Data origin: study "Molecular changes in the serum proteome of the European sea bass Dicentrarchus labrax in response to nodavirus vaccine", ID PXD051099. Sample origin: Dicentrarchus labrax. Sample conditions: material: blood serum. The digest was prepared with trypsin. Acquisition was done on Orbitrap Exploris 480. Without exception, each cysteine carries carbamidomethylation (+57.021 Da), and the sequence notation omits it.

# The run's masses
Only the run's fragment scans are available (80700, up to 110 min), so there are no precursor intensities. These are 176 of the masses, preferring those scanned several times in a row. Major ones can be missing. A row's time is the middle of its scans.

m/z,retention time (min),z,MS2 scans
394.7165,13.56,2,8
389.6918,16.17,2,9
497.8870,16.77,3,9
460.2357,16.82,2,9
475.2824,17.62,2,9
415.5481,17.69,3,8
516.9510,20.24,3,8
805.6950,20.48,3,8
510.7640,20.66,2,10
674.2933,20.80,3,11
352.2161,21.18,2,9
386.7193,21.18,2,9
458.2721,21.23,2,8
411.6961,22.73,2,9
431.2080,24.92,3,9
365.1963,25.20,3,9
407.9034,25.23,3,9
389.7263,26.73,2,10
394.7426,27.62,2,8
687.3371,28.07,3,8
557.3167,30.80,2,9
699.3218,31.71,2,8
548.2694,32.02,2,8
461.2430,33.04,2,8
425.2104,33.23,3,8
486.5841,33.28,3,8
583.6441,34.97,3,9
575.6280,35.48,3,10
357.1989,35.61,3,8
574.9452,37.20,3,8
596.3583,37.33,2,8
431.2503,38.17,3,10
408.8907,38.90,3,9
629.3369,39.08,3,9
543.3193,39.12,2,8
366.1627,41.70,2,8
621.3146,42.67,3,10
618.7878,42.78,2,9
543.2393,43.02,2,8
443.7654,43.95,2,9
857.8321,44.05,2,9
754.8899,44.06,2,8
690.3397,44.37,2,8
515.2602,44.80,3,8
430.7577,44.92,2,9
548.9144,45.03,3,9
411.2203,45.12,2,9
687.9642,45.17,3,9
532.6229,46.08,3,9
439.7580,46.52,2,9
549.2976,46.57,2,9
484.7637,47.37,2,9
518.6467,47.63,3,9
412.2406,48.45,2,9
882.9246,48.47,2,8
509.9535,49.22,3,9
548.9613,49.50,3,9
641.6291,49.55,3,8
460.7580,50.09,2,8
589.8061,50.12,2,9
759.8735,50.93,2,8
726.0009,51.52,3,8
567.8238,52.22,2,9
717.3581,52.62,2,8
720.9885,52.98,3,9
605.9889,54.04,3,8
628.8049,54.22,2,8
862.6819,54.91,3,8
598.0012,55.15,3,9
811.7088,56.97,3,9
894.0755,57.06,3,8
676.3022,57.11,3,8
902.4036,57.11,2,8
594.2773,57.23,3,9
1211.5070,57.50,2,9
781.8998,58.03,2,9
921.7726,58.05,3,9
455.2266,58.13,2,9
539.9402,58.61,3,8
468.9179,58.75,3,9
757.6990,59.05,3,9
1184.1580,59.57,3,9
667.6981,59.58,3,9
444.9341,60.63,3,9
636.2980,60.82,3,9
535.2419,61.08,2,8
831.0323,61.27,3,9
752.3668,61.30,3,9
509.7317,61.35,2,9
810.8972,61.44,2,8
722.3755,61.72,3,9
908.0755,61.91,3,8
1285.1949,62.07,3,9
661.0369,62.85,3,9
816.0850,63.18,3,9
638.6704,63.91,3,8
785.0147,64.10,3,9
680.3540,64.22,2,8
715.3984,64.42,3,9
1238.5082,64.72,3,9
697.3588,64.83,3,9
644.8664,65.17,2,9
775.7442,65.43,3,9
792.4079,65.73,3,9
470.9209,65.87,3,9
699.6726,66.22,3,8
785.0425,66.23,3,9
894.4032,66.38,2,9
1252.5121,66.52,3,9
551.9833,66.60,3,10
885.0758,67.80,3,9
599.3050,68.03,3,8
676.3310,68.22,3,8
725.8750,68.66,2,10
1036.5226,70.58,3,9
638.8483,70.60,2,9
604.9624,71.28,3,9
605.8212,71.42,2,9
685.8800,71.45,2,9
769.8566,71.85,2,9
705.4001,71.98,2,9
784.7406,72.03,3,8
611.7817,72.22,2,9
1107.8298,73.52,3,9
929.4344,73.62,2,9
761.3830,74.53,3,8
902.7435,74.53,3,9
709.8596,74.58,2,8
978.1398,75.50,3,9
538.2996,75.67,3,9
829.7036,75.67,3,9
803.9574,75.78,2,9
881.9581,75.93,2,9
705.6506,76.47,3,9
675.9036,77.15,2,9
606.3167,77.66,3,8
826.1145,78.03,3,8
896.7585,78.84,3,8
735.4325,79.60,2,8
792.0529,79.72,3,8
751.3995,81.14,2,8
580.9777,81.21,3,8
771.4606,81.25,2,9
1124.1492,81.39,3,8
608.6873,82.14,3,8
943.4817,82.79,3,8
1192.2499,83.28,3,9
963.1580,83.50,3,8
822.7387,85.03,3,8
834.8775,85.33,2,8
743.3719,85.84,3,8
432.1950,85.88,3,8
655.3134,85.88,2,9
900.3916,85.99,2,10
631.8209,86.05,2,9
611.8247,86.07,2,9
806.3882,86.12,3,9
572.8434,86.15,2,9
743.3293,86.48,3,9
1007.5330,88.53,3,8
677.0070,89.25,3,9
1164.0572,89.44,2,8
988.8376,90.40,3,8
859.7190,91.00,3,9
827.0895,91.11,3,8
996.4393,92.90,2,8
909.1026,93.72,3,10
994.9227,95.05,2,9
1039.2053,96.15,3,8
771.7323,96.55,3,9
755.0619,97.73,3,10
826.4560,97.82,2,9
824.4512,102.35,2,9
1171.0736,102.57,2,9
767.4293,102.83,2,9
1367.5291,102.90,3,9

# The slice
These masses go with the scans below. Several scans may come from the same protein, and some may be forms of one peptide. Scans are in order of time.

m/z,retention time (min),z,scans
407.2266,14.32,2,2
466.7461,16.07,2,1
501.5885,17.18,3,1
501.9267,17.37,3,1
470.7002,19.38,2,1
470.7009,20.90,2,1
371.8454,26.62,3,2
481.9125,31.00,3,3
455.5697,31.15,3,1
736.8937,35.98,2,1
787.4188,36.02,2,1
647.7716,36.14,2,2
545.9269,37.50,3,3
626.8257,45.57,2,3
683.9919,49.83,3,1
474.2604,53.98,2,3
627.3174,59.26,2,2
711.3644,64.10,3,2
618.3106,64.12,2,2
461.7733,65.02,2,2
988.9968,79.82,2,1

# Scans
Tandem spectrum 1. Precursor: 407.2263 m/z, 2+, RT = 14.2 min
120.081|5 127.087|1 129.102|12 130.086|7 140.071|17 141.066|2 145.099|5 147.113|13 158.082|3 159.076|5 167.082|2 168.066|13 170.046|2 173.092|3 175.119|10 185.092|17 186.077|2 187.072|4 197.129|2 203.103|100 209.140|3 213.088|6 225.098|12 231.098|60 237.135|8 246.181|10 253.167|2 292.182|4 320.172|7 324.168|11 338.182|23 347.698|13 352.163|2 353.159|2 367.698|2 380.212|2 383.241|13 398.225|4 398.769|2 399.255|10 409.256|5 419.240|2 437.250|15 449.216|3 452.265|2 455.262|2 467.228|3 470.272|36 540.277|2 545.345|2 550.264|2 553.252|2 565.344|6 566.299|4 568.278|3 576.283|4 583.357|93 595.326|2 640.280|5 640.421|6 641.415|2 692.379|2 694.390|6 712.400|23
Possible peptides:
1) TEISHVK | 99%
Protein: Ig-like domain-containing protein (A0A8C4HRT4)
Peak labels: {"129.102": "y1-H2O+", "130.086": "y1-NH3+", "147.113": "y1+", "203.103": "a2+", "209.140": "HV-CO internal", "213.088": "b2-H2O+", "225.098": "SH internal", "231.098": "b2+", "237.135": "HV internal", "246.181": "y2+", "292.182": "y5++", "320.172": "ISH-H2O internal", "324.168": "SHV internal", "338.182": "ISH internal", "347.698": "y6-H2O++", "383.241": "y3+", "398.225": "p-H2O++", "437.250": "ISHV internal", "452.265": "y4-H2O+", "467.228": "EISH internal", "470.272": "y4+", "540.277": "a5+", "550.264": "b5-H2O+", "565.344": "y5-H2O+", "568.278": "b5+", "583.357": "y5+", "694.390": "y6-H2O+", "712.400": "y6+"}

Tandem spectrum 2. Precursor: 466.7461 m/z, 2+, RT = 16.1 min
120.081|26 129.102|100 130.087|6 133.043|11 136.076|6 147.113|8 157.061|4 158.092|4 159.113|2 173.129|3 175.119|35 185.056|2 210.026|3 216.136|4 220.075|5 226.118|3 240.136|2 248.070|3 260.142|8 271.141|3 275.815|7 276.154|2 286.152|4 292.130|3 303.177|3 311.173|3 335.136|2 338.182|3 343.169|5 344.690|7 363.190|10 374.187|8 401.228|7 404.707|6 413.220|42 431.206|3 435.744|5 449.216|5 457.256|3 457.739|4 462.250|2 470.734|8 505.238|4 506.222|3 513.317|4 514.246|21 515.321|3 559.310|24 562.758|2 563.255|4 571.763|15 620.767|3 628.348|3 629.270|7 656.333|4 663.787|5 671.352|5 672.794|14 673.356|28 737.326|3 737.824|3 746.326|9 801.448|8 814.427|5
Possible peptides:
1) MKNPVSEK | 99%
Protein: Ig-like domain-containing protein (A0A8C4HRT4)
Peak labels: {"129.102": "y1-H2O+", "130.087": "y1-NH3+", "147.113": "y1+", "260.142": "b2+", "276.154": "y2+", "311.173": "NPV internal", "363.190": "y3+", "374.187": "b3+", "401.228": "y7++", "457.739": "p-H2O++", "462.250": "y4+", "559.310": "y5+", "656.333": "y6-NH3+", "673.356": "y6+", "801.448": "y7+"}

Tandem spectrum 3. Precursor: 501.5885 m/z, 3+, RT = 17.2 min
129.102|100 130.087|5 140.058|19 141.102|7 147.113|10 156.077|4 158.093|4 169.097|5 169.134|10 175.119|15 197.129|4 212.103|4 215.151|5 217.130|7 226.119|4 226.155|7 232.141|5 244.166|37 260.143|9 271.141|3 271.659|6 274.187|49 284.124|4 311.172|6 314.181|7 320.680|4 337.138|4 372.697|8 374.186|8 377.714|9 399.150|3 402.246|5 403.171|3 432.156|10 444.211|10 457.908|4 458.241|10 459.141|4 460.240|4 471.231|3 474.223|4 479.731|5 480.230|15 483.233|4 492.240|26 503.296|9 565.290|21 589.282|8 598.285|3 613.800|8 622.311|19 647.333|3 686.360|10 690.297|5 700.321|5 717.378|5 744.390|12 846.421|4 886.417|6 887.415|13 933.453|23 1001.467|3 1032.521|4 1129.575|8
Relative to scan 2, the neutral mass is about 570.27 Da heavier. Recurring here: scan 2's b2+, b3+ and y1+. Moved by the same mass, divided by the ion's charge: scan 2's y2+ to 846.421 (y7+ here), y3+ to 933.453 (y8+ here), y4+ to 1032.521 (y9+ here), y5+ to 1129.575 (y10+ here), y7++ to 686.360 (y12++ here).
Possible peptides:
1) MKNPVSEKESEPK | 99%
Protein: Ig-like domain-containing protein (A0A8C4HRT4)
Peak labels: {"129.102": "y1-H2O+", "130.087": "y1-NH3+", "147.113": "y1+", "226.155": "y2-H2O+", "244.166": "y2+", "260.143": "b2+", "311.172": "NPV internal", "374.186": "b3+", "457.908": "y12+++", "460.240": "y4+", "474.223": "SEKE internal", "565.290": "y10++", "589.282": "y5+", "613.800": "y11-NH3++", "622.311": "y11++", "686.360": "y12++", "717.378": "y6+", "846.421": "y7+", "933.453": "y8+", "1032.521": "y9+", "1129.575": "y10+"}

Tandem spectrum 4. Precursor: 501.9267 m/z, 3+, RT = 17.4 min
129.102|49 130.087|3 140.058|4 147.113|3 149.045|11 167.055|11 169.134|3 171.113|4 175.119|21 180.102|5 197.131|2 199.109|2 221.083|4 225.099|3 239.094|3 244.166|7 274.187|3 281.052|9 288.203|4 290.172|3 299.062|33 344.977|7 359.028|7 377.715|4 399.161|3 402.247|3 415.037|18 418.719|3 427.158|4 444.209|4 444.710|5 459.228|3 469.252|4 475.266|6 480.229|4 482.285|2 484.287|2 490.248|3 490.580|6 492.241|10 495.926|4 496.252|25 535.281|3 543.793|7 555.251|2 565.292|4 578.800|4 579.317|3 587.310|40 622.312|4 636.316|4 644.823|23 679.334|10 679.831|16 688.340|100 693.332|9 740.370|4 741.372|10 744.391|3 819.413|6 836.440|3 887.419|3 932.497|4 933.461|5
Possible peptides:
1) MKNPVSEKESEPK with an M+1 precursor | 45%
Protein: Ig-like domain-containing protein (A0A8C4HRT4), if the peptide is right
Peak labels: {"129.102": "y1-H2O+", "130.087": "y1-NH3+", "147.113": "y1+", "244.166": "y2+", "565.292": "y10++", "622.312": "y11++", "933.461": "y8+"}

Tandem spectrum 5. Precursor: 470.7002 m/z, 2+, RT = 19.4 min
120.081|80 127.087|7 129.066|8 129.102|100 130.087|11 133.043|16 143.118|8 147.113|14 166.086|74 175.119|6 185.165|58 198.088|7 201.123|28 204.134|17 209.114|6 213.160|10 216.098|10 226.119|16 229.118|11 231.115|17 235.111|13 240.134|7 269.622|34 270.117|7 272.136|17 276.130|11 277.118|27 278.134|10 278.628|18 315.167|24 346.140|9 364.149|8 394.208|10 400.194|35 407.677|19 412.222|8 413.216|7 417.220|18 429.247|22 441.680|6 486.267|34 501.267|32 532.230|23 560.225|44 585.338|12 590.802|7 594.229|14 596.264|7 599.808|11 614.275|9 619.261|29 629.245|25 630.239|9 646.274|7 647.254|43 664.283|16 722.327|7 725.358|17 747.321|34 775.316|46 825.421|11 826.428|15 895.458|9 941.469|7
Possible peptides:
1) RDQCSQF | 98%
Protein: Ig-like domain-containing protein (A0A8P4KJK4)
Peak labels: {"120.081": "imm(F)", "133.043": "imm(C(cam))", "166.086": "y1+", "272.136": "b2+", "277.118": "y2-NH3+", "364.149": "y3-NH3+", "400.194": "b3+", "532.230": "a4+", "560.225": "b4+", "619.261": "a5+", "629.245": "b5-H2O+", "647.254": "b5+", "747.321": "a6+", "775.316": "b6+"}

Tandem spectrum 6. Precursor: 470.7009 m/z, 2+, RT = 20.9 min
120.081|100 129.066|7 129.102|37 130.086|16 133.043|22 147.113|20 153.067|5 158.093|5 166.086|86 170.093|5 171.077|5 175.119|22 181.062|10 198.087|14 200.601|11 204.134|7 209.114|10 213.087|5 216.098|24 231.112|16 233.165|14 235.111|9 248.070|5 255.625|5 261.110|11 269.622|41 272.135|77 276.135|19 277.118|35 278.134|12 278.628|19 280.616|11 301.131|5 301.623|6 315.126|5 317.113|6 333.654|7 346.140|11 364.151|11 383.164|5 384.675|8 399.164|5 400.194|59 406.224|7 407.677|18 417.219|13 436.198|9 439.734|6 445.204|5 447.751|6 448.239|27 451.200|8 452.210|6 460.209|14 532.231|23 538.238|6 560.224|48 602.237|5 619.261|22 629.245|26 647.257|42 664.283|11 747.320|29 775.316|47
Same precursor as scan 5, but 2 min later. The peaks in common include scan 5's b2+, b3+, b4+, b5+, b6+ and y1+.
Possible peptides:
1) RDQCSQF | 98%
Protein: Ig-like domain-containing protein (A0A8P4KJK4)
Peak labels: {"120.081": "imm(F)", "133.043": "imm(C(cam))", "166.086": "y1+", "198.087": "SQ-H2O internal", "216.098": "SQ internal", "248.070": "CS internal", "272.135": "b2+", "276.135": "y2-H2O+", "277.118": "y2-NH3+", "280.616": "b4++", "315.126": "b5-H2O++", "364.151": "y3-NH3+", "383.164": "b3-NH3+", "400.194": "b3+", "532.231": "a4+", "560.224": "b4+", "619.261": "a5+", "629.245": "b5-H2O+", "647.257": "b5+", "747.320": "a6+", "775.316": "b6+"}

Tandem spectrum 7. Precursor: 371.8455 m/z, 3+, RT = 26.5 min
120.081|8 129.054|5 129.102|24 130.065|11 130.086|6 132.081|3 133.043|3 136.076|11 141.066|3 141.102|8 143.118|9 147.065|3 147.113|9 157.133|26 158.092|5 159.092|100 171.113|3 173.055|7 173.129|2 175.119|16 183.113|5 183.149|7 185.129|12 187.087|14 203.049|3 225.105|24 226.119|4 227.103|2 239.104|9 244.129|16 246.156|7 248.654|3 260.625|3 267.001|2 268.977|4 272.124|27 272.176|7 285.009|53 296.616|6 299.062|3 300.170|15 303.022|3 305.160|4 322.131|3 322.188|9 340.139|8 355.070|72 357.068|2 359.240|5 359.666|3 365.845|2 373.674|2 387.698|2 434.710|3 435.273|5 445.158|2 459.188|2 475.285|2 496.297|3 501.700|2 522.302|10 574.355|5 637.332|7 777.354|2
Possible peptides:
1) FVDDDSFIR | 75%
2) FVDDDSIFR | 5%
These differ by one swap of neighbours.
Protein: Alpha-1,4 glucan phosphorylase (sf1, A0A8C4HS23), if the peptide is right
Peak labels, taking the likeliest candidate: {"120.081": "imm(F)", "158.092": "y1-NH3+", "175.119": "y1+", "365.845": "p-H2O+++", "435.273": "y3+", "459.188": "b4-H2O+", "522.302": "y4+", "637.332": "y5+"}

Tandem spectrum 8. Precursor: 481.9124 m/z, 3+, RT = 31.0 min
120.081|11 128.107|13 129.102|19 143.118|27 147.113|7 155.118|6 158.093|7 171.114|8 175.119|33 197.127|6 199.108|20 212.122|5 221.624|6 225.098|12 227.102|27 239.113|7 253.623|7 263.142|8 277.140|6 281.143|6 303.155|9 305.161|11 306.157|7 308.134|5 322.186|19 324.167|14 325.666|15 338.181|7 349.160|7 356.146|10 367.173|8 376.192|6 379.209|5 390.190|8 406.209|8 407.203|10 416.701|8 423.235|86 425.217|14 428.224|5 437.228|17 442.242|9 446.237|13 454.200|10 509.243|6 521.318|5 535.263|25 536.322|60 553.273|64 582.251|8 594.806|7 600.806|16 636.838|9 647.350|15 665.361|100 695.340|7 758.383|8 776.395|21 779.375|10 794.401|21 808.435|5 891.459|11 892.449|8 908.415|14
Possible peptides:
1) ISHSQPEEITFR | 75%
Peak labels: {"120.081": "imm(F)", "158.093": "y1-NH3+", "175.119": "y1+", "199.108": "PE-CO internal", "212.122": "y3++", "225.098": "SH internal", "227.102": "PE internal", "277.140": "b5++", "305.161": "y2-NH3+", "322.186": "y2+", "325.666": "b6++", "338.181": "b3+", "356.146": "PEE internal", "390.190": "b7++", "406.209": "y3-NH3+", "407.203": "b4-H2O+", "423.235": "y3+", "425.217": "b4+", "437.228": "y7-H2O++", "446.237": "y7++", "535.263": "b5-H2O+", "536.322": "y4+", "553.273": "b5+", "647.350": "y5-H2O+", "665.361": "y5+", "776.395": "y6-H2O+", "779.375": "b7+", "794.401": "y6+", "891.459": "y7+", "908.415": "b8+"}

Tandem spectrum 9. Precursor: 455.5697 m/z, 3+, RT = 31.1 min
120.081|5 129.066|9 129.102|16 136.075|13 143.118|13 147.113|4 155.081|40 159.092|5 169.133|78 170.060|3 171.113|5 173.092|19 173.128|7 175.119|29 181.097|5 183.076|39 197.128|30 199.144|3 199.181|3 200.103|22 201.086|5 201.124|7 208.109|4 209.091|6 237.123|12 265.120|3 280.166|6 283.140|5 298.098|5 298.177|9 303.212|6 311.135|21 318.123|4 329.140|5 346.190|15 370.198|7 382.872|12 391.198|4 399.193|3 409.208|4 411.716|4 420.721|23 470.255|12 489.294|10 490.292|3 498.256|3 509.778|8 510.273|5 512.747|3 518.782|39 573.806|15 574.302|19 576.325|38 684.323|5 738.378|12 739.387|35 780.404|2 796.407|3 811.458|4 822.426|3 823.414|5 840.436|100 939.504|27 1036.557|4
Possible peptides:
1) EAQPVTYSWKR | 99%
Protein: Ig-like domain-containing protein (A0A8C4HRT4)
Peak labels: {"136.075": "imm(Y)", "159.092": "imm(W)", "169.133": "PV-CO internal", "173.092": "a2+", "173.128": "VT-CO internal", "175.119": "y1+", "183.076": "b2-H2O+", "197.128": "PV internal", "200.103": "AQ internal", "201.086": "b2+", "201.124": "VT internal", "237.123": "TY-CO internal", "265.120": "TY internal", "280.166": "PVT-H2O internal", "298.177": "PVT internal", "303.212": "y2+", "311.135": "b3-H2O+", "346.190": "y8+++", "370.198": "y5++", "411.716": "y6-H2O++", "420.721": "y6++", "470.255": "y7++", "489.294": "y3+", "509.778": "y8-H2O++", "510.273": "y8-NH3++", "518.782": "y8++", "573.806": "y9-H2O++", "574.302": "y9-NH3++", "576.325": "y4+", "739.387": "y5+", "822.426": "y6-H2O+", "823.414": "y6-NH3+", "840.436": "y6+", "939.504": "y7+", "1036.557": "y8+"}

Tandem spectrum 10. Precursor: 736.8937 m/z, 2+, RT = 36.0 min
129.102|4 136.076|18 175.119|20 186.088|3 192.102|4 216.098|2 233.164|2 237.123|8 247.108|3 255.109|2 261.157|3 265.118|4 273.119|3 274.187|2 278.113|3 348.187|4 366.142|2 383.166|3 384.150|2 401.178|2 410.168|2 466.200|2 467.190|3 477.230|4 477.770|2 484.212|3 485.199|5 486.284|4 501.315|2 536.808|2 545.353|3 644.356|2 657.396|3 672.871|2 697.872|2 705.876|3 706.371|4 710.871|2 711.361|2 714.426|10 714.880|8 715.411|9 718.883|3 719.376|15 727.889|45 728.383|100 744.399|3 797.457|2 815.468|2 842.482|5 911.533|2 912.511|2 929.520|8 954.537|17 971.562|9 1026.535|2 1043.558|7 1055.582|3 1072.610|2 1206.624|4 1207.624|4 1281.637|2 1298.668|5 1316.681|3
Possible peptides:
1) QGSQTPLSETLRR | 99%
Protein: Ig-like domain-containing protein (A0A8P4KJK4)
Peak labels: {"175.119": "y1+", "186.088": "b2+", "216.098": "SQ internal", "255.109": "b3-H2O+", "273.119": "b3+", "383.166": "b4-H2O+", "384.150": "b4-NH3+", "401.178": "b4+", "477.770": "y8-NH3++", "484.212": "b5-H2O+", "485.199": "b5-NH3+", "486.284": "y8++", "536.808": "y9++", "545.353": "y4+", "644.356": "y11++", "672.871": "y12++", "727.889": "p-H2O++", "728.383": "p-NH3++", "744.399": "y6-NH3+", "954.537": "y8-NH3+", "971.562": "y8+", "1055.582": "y9-NH3+", "1072.610": "y9+", "1281.637": "b12-NH3+", "1298.668": "b12+"}

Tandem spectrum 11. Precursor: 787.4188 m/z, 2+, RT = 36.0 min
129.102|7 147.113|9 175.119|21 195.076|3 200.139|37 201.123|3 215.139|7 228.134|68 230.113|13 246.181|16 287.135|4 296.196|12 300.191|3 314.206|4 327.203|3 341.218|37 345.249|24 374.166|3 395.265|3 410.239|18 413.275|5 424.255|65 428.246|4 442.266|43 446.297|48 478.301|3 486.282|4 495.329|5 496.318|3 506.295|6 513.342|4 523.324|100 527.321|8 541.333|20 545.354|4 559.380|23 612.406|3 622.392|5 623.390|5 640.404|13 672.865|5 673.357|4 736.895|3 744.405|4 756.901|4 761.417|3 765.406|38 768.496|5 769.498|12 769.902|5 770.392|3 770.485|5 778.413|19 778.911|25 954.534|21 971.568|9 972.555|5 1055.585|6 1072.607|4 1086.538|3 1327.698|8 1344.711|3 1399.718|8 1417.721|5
Against scan 10, the neutral mass is about 101.05 Da heavier. Shared peaks include that scan's y1+, y4+, y8+, y8++, y9+ and y12++. Shifted by that mass: that scan's b2+ to 287.135 (b3+ here), b3+ to 374.166 (b4+ here), b12+ to 1399.718 (b13+ here).
Possible peptides:
1) TQGSQTPLSETLRR | 99%
Protein: Ig-like domain-containing protein (A0A8P4KJK4)
Peak labels: {"175.119": "y1+", "230.113": "b2+", "287.135": "b3+", "374.166": "b4+", "486.282": "y8++", "545.354": "y4+", "672.865": "y12++", "736.895": "y13++", "744.405": "y6-NH3+", "761.417": "y6+", "778.413": "p-H2O++", "778.911": "p-NH3++", "954.534": "y8-NH3+", "971.568": "y8+", "1055.585": "y9-NH3+", "1072.607": "y9+", "1327.698": "y12-NH3+", "1344.711": "y12+", "1399.718": "b13+"}

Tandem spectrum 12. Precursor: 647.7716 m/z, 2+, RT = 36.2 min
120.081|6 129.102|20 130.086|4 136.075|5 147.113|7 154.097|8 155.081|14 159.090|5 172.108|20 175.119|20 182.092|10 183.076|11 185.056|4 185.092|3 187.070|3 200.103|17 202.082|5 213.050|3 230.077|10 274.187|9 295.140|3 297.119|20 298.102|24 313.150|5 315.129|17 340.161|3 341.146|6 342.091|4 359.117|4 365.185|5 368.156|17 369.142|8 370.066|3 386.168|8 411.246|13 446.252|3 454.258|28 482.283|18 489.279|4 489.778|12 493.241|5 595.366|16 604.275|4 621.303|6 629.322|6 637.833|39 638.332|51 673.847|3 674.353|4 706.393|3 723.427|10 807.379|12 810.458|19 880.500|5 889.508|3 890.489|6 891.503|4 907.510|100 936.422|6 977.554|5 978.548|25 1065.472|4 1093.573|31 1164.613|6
Possible peptides:
1) DNEEWQQSMK | 90%
Protein: Ig-like domain-containing protein (A0A8C4HRT4)
Peak labels: {"129.102": "y1-H2O+", "130.086": "y1-NH3+", "147.113": "y1+", "159.090": "imm(W)", "202.082": "a2+", "213.050": "b2-NH3+", "230.077": "b2+", "342.091": "b3-NH3+", "359.117": "b3+", "365.185": "y3+", "493.241": "y4+", "604.275": "y5-NH3+", "621.303": "y5+", "807.379": "y6+", "936.422": "y7+", "1065.472": "y8+"}

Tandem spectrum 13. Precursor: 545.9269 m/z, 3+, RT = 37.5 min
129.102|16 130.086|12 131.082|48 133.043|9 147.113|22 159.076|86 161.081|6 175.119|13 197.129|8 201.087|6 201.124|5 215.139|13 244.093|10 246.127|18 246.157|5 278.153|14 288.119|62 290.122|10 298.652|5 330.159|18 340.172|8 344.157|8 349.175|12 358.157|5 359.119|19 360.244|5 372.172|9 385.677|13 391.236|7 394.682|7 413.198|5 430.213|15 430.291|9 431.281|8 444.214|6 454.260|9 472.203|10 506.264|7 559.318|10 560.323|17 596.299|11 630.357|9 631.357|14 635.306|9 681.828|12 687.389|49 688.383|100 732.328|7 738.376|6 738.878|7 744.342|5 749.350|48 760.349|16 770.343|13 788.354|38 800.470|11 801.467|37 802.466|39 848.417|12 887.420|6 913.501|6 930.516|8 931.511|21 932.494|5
Possible peptides:
1) CLRPCTVNEDLMK | 75%
Peak labels: {"129.102": "y1-H2O+", "130.086": "y1-NH3+", "133.043": "a1+", "147.113": "y1+", "246.127": "a2+", "278.153": "y2+", "344.157": "b5++", "359.119": "NED internal", "385.677": "b6-H2O++", "391.236": "y3+", "394.682": "b6++", "413.198": "b3-NH3+", "444.214": "b7++", "472.203": "NEDL internal", "506.264": "y4+", "635.306": "y5+", "681.828": "y11++", "732.328": "y6-NH3+", "738.376": "y12++", "738.878": "y12++ isotope", "749.350": "y6+", "770.343": "b6-H2O+", "788.354": "b6+", "848.417": "y7+", "887.420": "b7+"}

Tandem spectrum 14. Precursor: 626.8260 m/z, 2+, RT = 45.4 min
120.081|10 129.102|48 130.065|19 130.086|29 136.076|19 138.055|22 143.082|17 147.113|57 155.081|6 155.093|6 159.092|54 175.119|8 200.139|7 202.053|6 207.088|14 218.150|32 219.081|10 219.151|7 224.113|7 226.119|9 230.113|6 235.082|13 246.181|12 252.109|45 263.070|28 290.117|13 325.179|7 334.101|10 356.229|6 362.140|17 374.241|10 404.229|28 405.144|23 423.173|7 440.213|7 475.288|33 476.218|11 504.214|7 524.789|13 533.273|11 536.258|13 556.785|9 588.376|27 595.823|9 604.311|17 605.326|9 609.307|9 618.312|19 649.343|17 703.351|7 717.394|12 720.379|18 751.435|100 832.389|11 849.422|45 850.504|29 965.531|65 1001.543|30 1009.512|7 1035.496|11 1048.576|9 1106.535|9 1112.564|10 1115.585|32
Possible peptides:
1) HNGNLLAEWAK | 99%
Protein: Ig-like domain-containing protein (A0A8C4HRT4)
Peak labels: {"129.102": "y1-H2O+", "130.086": "y1-NH3+", "147.113": "y1+", "159.092": "imm(W)", "200.139": "y2-H2O+", "218.150": "y2+", "224.113": "a2+", "235.082": "b2-NH3+", "252.109": "b2+", "404.229": "y3+", "423.173": "b4+", "533.273": "y4+", "536.258": "b5+", "604.311": "y5+", "618.312": "p-NH3++", "649.343": "b6+", "703.351": "b7-NH3+", "717.394": "y6+", "720.379": "b7+", "832.389": "b8-NH3+", "849.422": "b8+", "1001.543": "y9+", "1035.496": "b9+", "1106.535": "b10+", "1115.585": "y10+"}
Probably mixed in: AAM(ox)DVYLTQVK (2+, m/z 627.82): b2+ 143.082, y2+ 246.181, b3+ 290.117, y3+ 374.241, b4+ 405.144, y4+ 475.288, b5+ 504.214, y5+ 588.376, y6+ 751.435, y7+ 850.504, y8+ 965.531, y9+ 1112.564

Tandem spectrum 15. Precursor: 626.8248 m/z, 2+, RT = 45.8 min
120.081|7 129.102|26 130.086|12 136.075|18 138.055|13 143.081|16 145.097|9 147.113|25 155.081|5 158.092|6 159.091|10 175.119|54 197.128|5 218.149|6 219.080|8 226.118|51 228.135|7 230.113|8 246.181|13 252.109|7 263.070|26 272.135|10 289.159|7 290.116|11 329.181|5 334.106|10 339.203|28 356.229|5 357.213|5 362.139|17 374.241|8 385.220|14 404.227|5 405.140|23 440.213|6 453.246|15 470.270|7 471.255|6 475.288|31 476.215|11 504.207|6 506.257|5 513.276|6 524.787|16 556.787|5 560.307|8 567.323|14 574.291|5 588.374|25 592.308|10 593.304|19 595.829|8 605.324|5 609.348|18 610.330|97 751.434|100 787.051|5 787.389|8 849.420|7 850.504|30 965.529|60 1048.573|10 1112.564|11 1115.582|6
Same precursor as scan 14 and at about the same time. Shared peaks include scan 14's b2+, b8+, y1+, y2+, y3+ and y10+.
Possible peptides:
1) HNGNLLAEWAK | 90%
Protein: Ig-like domain-containing protein (A0A8C4HRT4)
Peak labels: {"129.102": "y1-H2O+", "130.086": "y1-NH3+", "147.113": "y1+", "159.091": "imm(W)", "218.149": "y2+", "252.109": "b2+", "404.227": "y3+", "849.420": "b8+", "1115.582": "y10+"}
Probably mixed in: AAM(ox)DVYLTQVK (2+, m/z 627.82): b2+ 143.081, y2+ 246.181, b3+ 290.116, y3+ 374.241, b4+ 405.140, y4+ 475.288, y5+ 588.374, y6+ 751.434, y7+ 850.504, y8+ 965.529, y9+ 1112.564

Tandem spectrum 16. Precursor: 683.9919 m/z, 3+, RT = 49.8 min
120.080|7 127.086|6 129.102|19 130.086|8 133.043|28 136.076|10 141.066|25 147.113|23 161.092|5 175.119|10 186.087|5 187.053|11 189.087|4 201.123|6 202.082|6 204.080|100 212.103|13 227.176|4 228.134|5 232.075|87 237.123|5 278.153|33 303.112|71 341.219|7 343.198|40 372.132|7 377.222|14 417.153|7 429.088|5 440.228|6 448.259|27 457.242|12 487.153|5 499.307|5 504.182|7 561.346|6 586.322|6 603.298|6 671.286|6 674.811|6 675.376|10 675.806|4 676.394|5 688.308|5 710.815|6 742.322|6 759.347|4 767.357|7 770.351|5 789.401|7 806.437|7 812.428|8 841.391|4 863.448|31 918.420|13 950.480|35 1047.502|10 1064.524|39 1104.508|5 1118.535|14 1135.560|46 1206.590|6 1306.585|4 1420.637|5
Possible peptides:
1) TSQTVINSDSVEWYQHR | 90%
Protein: Ig-like domain-containing protein (A0A8P4FXG3)
Peak labels: {"136.076": "imm(Y)", "161.092": "a2+", "175.119": "y1+", "189.087": "b2+", "603.298": "y4+", "710.815": "y11++", "767.357": "y12++", "918.420": "y6+", "1306.585": "y10+", "1420.637": "y11+"}

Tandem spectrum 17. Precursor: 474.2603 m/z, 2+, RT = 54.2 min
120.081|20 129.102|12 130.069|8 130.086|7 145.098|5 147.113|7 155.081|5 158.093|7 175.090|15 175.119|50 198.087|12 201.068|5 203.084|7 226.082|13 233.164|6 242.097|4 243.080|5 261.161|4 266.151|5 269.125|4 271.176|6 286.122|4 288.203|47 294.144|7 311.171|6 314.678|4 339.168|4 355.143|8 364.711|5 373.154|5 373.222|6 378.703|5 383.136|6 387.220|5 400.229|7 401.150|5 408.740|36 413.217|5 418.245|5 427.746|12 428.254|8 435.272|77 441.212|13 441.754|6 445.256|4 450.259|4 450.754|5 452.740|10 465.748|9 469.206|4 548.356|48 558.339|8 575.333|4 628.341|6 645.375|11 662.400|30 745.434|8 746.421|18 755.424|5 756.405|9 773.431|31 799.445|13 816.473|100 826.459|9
Possible peptides: none found

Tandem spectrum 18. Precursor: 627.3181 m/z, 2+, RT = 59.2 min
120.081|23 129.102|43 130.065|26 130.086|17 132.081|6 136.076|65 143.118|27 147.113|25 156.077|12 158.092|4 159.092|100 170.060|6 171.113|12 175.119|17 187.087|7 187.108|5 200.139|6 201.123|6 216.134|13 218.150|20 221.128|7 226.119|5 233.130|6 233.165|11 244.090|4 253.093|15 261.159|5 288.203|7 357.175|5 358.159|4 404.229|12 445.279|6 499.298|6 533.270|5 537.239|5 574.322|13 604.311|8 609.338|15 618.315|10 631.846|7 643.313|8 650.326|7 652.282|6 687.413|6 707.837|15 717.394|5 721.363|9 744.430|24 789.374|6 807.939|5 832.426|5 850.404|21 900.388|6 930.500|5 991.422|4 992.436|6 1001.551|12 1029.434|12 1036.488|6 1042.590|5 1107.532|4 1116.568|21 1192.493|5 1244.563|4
Relative to scan 14, this peptide measures about 0.98 Da heavier. The peaks in common include that scan's y1+, y2+, y3+, y4+, y5+ and y6+. Moved by the same mass: scan 14's b2+ to 253.093, b5+ to 537.239, b6+ to 650.326, b7+ to 721.363, b8+ to 850.404.
Possible peptides:
1) HN(deam)GNLLAEWAK | 99%
Protein: Ig-like domain-containing protein (A0A8C4HRT4)
Peak labels: {"129.102": "y1-H2O+", "130.086": "y1-NH3+", "147.113": "y1+", "159.092": "imm(W)", "200.139": "y2-H2O+", "201.123": "y2-NH3+", "218.150": "y2+", "253.093": "b2+", "404.229": "y3+", "533.270": "y4+", "537.239": "b5+", "604.311": "y5+", "618.315": "p-H2O++", "650.326": "b6+", "717.394": "y6+", "721.363": "b7+", "850.404": "b8+", "1036.488": "b9+", "1116.568": "y10+"}

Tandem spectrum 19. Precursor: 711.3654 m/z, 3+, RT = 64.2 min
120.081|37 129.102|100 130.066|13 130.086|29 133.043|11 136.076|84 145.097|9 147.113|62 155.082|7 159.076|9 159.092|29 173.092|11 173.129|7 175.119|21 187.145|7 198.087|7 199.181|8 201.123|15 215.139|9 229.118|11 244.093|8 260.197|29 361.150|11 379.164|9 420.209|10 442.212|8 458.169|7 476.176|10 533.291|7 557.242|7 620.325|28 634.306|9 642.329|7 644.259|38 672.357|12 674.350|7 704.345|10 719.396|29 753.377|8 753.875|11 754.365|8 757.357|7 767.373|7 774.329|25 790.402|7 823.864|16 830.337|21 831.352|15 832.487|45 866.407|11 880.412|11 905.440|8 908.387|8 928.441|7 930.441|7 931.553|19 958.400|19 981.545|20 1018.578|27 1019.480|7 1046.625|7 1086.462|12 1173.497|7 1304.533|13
Possible peptides:
1) RDNEEWQQSMKDVLIIK | 99%
Protein: Ig-like domain-containing protein (A0A8C4HRT4)
Peak labels: {"129.102": "y1-H2O+", "130.086": "y1-NH3+", "147.113": "y1+", "159.092": "imm(W)", "187.145": "y3++", "260.197": "y2+", "644.259": "b5+", "774.329": "b12++", "823.864": "b13++", "830.337": "b6+", "880.412": "b14++", "928.441": "b15-NH3++", "958.400": "b7+", "1046.625": "y9+", "1086.462": "b8+", "1173.497": "b9+", "1304.533": "b10+"}

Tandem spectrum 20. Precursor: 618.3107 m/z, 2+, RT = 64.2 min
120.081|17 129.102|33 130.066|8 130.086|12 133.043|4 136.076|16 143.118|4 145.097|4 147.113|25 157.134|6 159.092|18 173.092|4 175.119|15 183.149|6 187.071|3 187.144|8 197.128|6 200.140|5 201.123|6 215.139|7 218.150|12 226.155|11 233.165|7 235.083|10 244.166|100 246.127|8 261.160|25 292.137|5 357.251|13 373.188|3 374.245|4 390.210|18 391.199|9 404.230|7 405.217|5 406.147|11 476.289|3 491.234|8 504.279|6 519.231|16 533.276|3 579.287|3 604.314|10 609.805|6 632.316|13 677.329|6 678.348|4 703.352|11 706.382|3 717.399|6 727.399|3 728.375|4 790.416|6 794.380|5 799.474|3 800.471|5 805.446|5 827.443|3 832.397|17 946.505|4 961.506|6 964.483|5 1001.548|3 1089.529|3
Compared with scan 15, this peptide measures about 17.03 Da lighter. The peaks in common include that scan's y1+, y2+ and y3+. Shifted by that mass: that scan's b2+ to 235.083, b8+ to 832.397.
Possible peptides:
1) HN(-nh3)GNLLAEWAK | 70%
Protein: Ig-like domain-containing protein (A0A8C4HRT4), if the peptide is right
Peak labels: {"129.102": "y1-H2O+", "130.086": "y1-NH3+", "147.113": "y1+", "159.092": "imm(W)", "200.140": "y2-H2O+", "201.123": "y2-NH3+", "218.150": "y2+", "235.083": "b2+", "404.230": "y3+", "406.147": "b4+", "491.234": "a5+", "519.231": "b5+", "533.276": "y4+", "604.314": "y5+", "609.805": "p-NH3++", "632.316": "b6+", "703.352": "b7+", "717.399": "y6+", "832.397": "b8+", "1001.548": "y9+"}

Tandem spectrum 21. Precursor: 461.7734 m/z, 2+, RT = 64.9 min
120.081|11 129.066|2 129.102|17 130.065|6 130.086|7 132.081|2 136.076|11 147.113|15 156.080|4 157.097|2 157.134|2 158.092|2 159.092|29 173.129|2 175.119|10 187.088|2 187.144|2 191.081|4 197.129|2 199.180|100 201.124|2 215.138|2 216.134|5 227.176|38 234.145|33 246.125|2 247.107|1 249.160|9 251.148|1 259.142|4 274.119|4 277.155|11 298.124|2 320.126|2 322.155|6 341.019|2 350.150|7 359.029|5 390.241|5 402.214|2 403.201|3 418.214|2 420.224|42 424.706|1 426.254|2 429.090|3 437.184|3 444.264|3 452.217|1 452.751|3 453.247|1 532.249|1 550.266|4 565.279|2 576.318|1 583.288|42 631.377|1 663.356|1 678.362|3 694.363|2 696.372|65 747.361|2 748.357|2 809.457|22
Possible peptides:
1) LLIYWSK | 99%
Protein: Ig-like domain-containing protein (A0A8P4FXG3)
Peak labels: {"129.102": "y1-H2O+", "130.086": "y1-NH3+", "136.076": "imm(Y)", "147.113": "y1+", "159.092": "imm(W)", "199.180": "a2+", "216.134": "y2-H2O+", "227.176": "b2+", "234.145": "y2+", "246.125": "WS-CO internal", "249.160": "IY-CO internal", "274.119": "WS internal", "277.155": "IY internal", "322.155": "YW-CO internal", "350.150": "YW internal", "390.241": "LIY internal", "402.214": "y3-H2O+", "403.201": "y3-NH3+", "420.224": "y3+", "437.184": "YWS internal", "550.266": "IYWS internal", "565.279": "y4-H2O+", "576.318": "LIYW internal", "583.288": "y4+", "678.362": "y5-H2O+", "696.372": "y5+", "809.457": "y6+"}

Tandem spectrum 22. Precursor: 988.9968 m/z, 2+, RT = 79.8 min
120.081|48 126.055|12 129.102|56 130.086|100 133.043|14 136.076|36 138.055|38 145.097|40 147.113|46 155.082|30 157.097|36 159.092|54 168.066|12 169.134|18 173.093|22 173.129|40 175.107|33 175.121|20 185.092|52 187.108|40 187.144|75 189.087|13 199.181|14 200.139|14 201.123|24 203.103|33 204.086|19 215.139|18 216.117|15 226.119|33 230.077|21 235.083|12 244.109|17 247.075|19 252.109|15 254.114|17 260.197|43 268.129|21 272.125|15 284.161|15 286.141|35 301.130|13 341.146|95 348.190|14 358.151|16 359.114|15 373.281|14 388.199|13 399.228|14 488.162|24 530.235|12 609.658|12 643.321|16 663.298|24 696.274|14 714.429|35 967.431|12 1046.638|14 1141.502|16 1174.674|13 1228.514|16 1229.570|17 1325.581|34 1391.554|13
Possible peptides:
1) DNEEWQQSMKDVLIIK with an M+1 precursor | 99%
Protein: Ig-like domain-containing protein (A0A8C4HRT4)
Peak labels: {"129.102": "y1-H2O+", "130.086": "y1-NH3+", "147.113": "y1+", "159.092": "imm(W)", "230.077": "b2+", "260.197": "y2+", "373.281": "y3+", "488.162": "b4+", "530.235": "WQQS internal", "696.274": "b11++", "1046.638": "y9+", "1174.674": "y10+", "1391.554": "b11+"}

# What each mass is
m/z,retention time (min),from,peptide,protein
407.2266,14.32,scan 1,TEISHVK,Ig-like domain-containing protein (A0A8C4HRT4)
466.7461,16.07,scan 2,MKNPVSEK,Ig-like domain-containing protein (A0A8C4HRT4)
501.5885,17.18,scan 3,MKNPVSEKESEPK,Ig-like domain-containing protein (A0A8C4HRT4)
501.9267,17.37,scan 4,MKNPVSEKESEPK with an M+1 precursor (only a guess),"Ig-like domain-containing protein (A0A8C4HRT4), if the peptide is right"
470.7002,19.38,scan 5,RDQCSQF,Ig-like domain-containing protein (A0A8P4KJK4)
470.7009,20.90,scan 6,RDQCSQF,Ig-like domain-containing protein (A0A8P4KJK4)
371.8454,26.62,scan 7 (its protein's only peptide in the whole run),FVDDDSFIR (uncertain),"sf1, if the peptide is right (rests on one peptide)"
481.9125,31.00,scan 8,ISHSQPEEITFR (uncertain),-
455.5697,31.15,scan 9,EAQPVTYSWKR,Ig-like domain-containing protein (A0A8C4HRT4)
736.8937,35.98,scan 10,QGSQTPLSETLRR,Ig-like domain-containing protein (A0A8P4KJK4)
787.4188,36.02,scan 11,TQGSQTPLSETLRR,Ig-like domain-containing protein (A0A8P4KJK4)
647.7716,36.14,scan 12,DNEEWQQSMK,Ig-like domain-containing protein (A0A8C4HRT4)
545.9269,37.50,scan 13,CLRPCTVNEDLMK (uncertain),-
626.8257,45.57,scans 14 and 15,HNGNLLAEWAK,Ig-like domain-containing protein (A0A8C4HRT4)
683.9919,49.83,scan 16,TSQTVINSDSVEWYQHR,Ig-like domain-containing protein (A0A8P4FXG3)
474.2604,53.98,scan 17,unknown,-
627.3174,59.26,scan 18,HN(deam)GNLLAEWAK,Ig-like domain-containing protein (A0A8C4HRT4)
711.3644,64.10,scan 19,RDNEEWQQSMKDVLIIK,Ig-like domain-containing protein (A0A8C4HRT4)
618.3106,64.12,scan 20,HN(-nh3)GNLLAEWAK (uncertain),"Ig-like domain-containing protein (A0A8C4HRT4), if the peptide is right"
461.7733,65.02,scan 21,LLIYWSK,Ig-like domain-containing protein (A0A8P4FXG3)
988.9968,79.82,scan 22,DNEEWQQSMKDVLIIK with an M+1 precursor,Ig-like domain-containing protein (A0A8C4HRT4)

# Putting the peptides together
- Scans 1, 2, 3, 9, 12, 14, 15, 18, 19 and 22: 8 peptides of Ig-like domain-containing protein (A0A8C4HRT4). These scans cover residues 51-61, 148-181 and 187-199 of its 215 residues. Scans 4 and 20 may belong here too.
- Scans 5, 6, 10 and 11: 3 peptides of Ig-like domain-containing protein (A0A8P4KJK4). These scans cover residues 107-126 of its 126 residues.
- Scans 16 and 21: 2 peptides of Ig-like domain-containing protein (A0A8P4FXG3). These scans cover residues 58-74 and 81-87 of its 137 residues.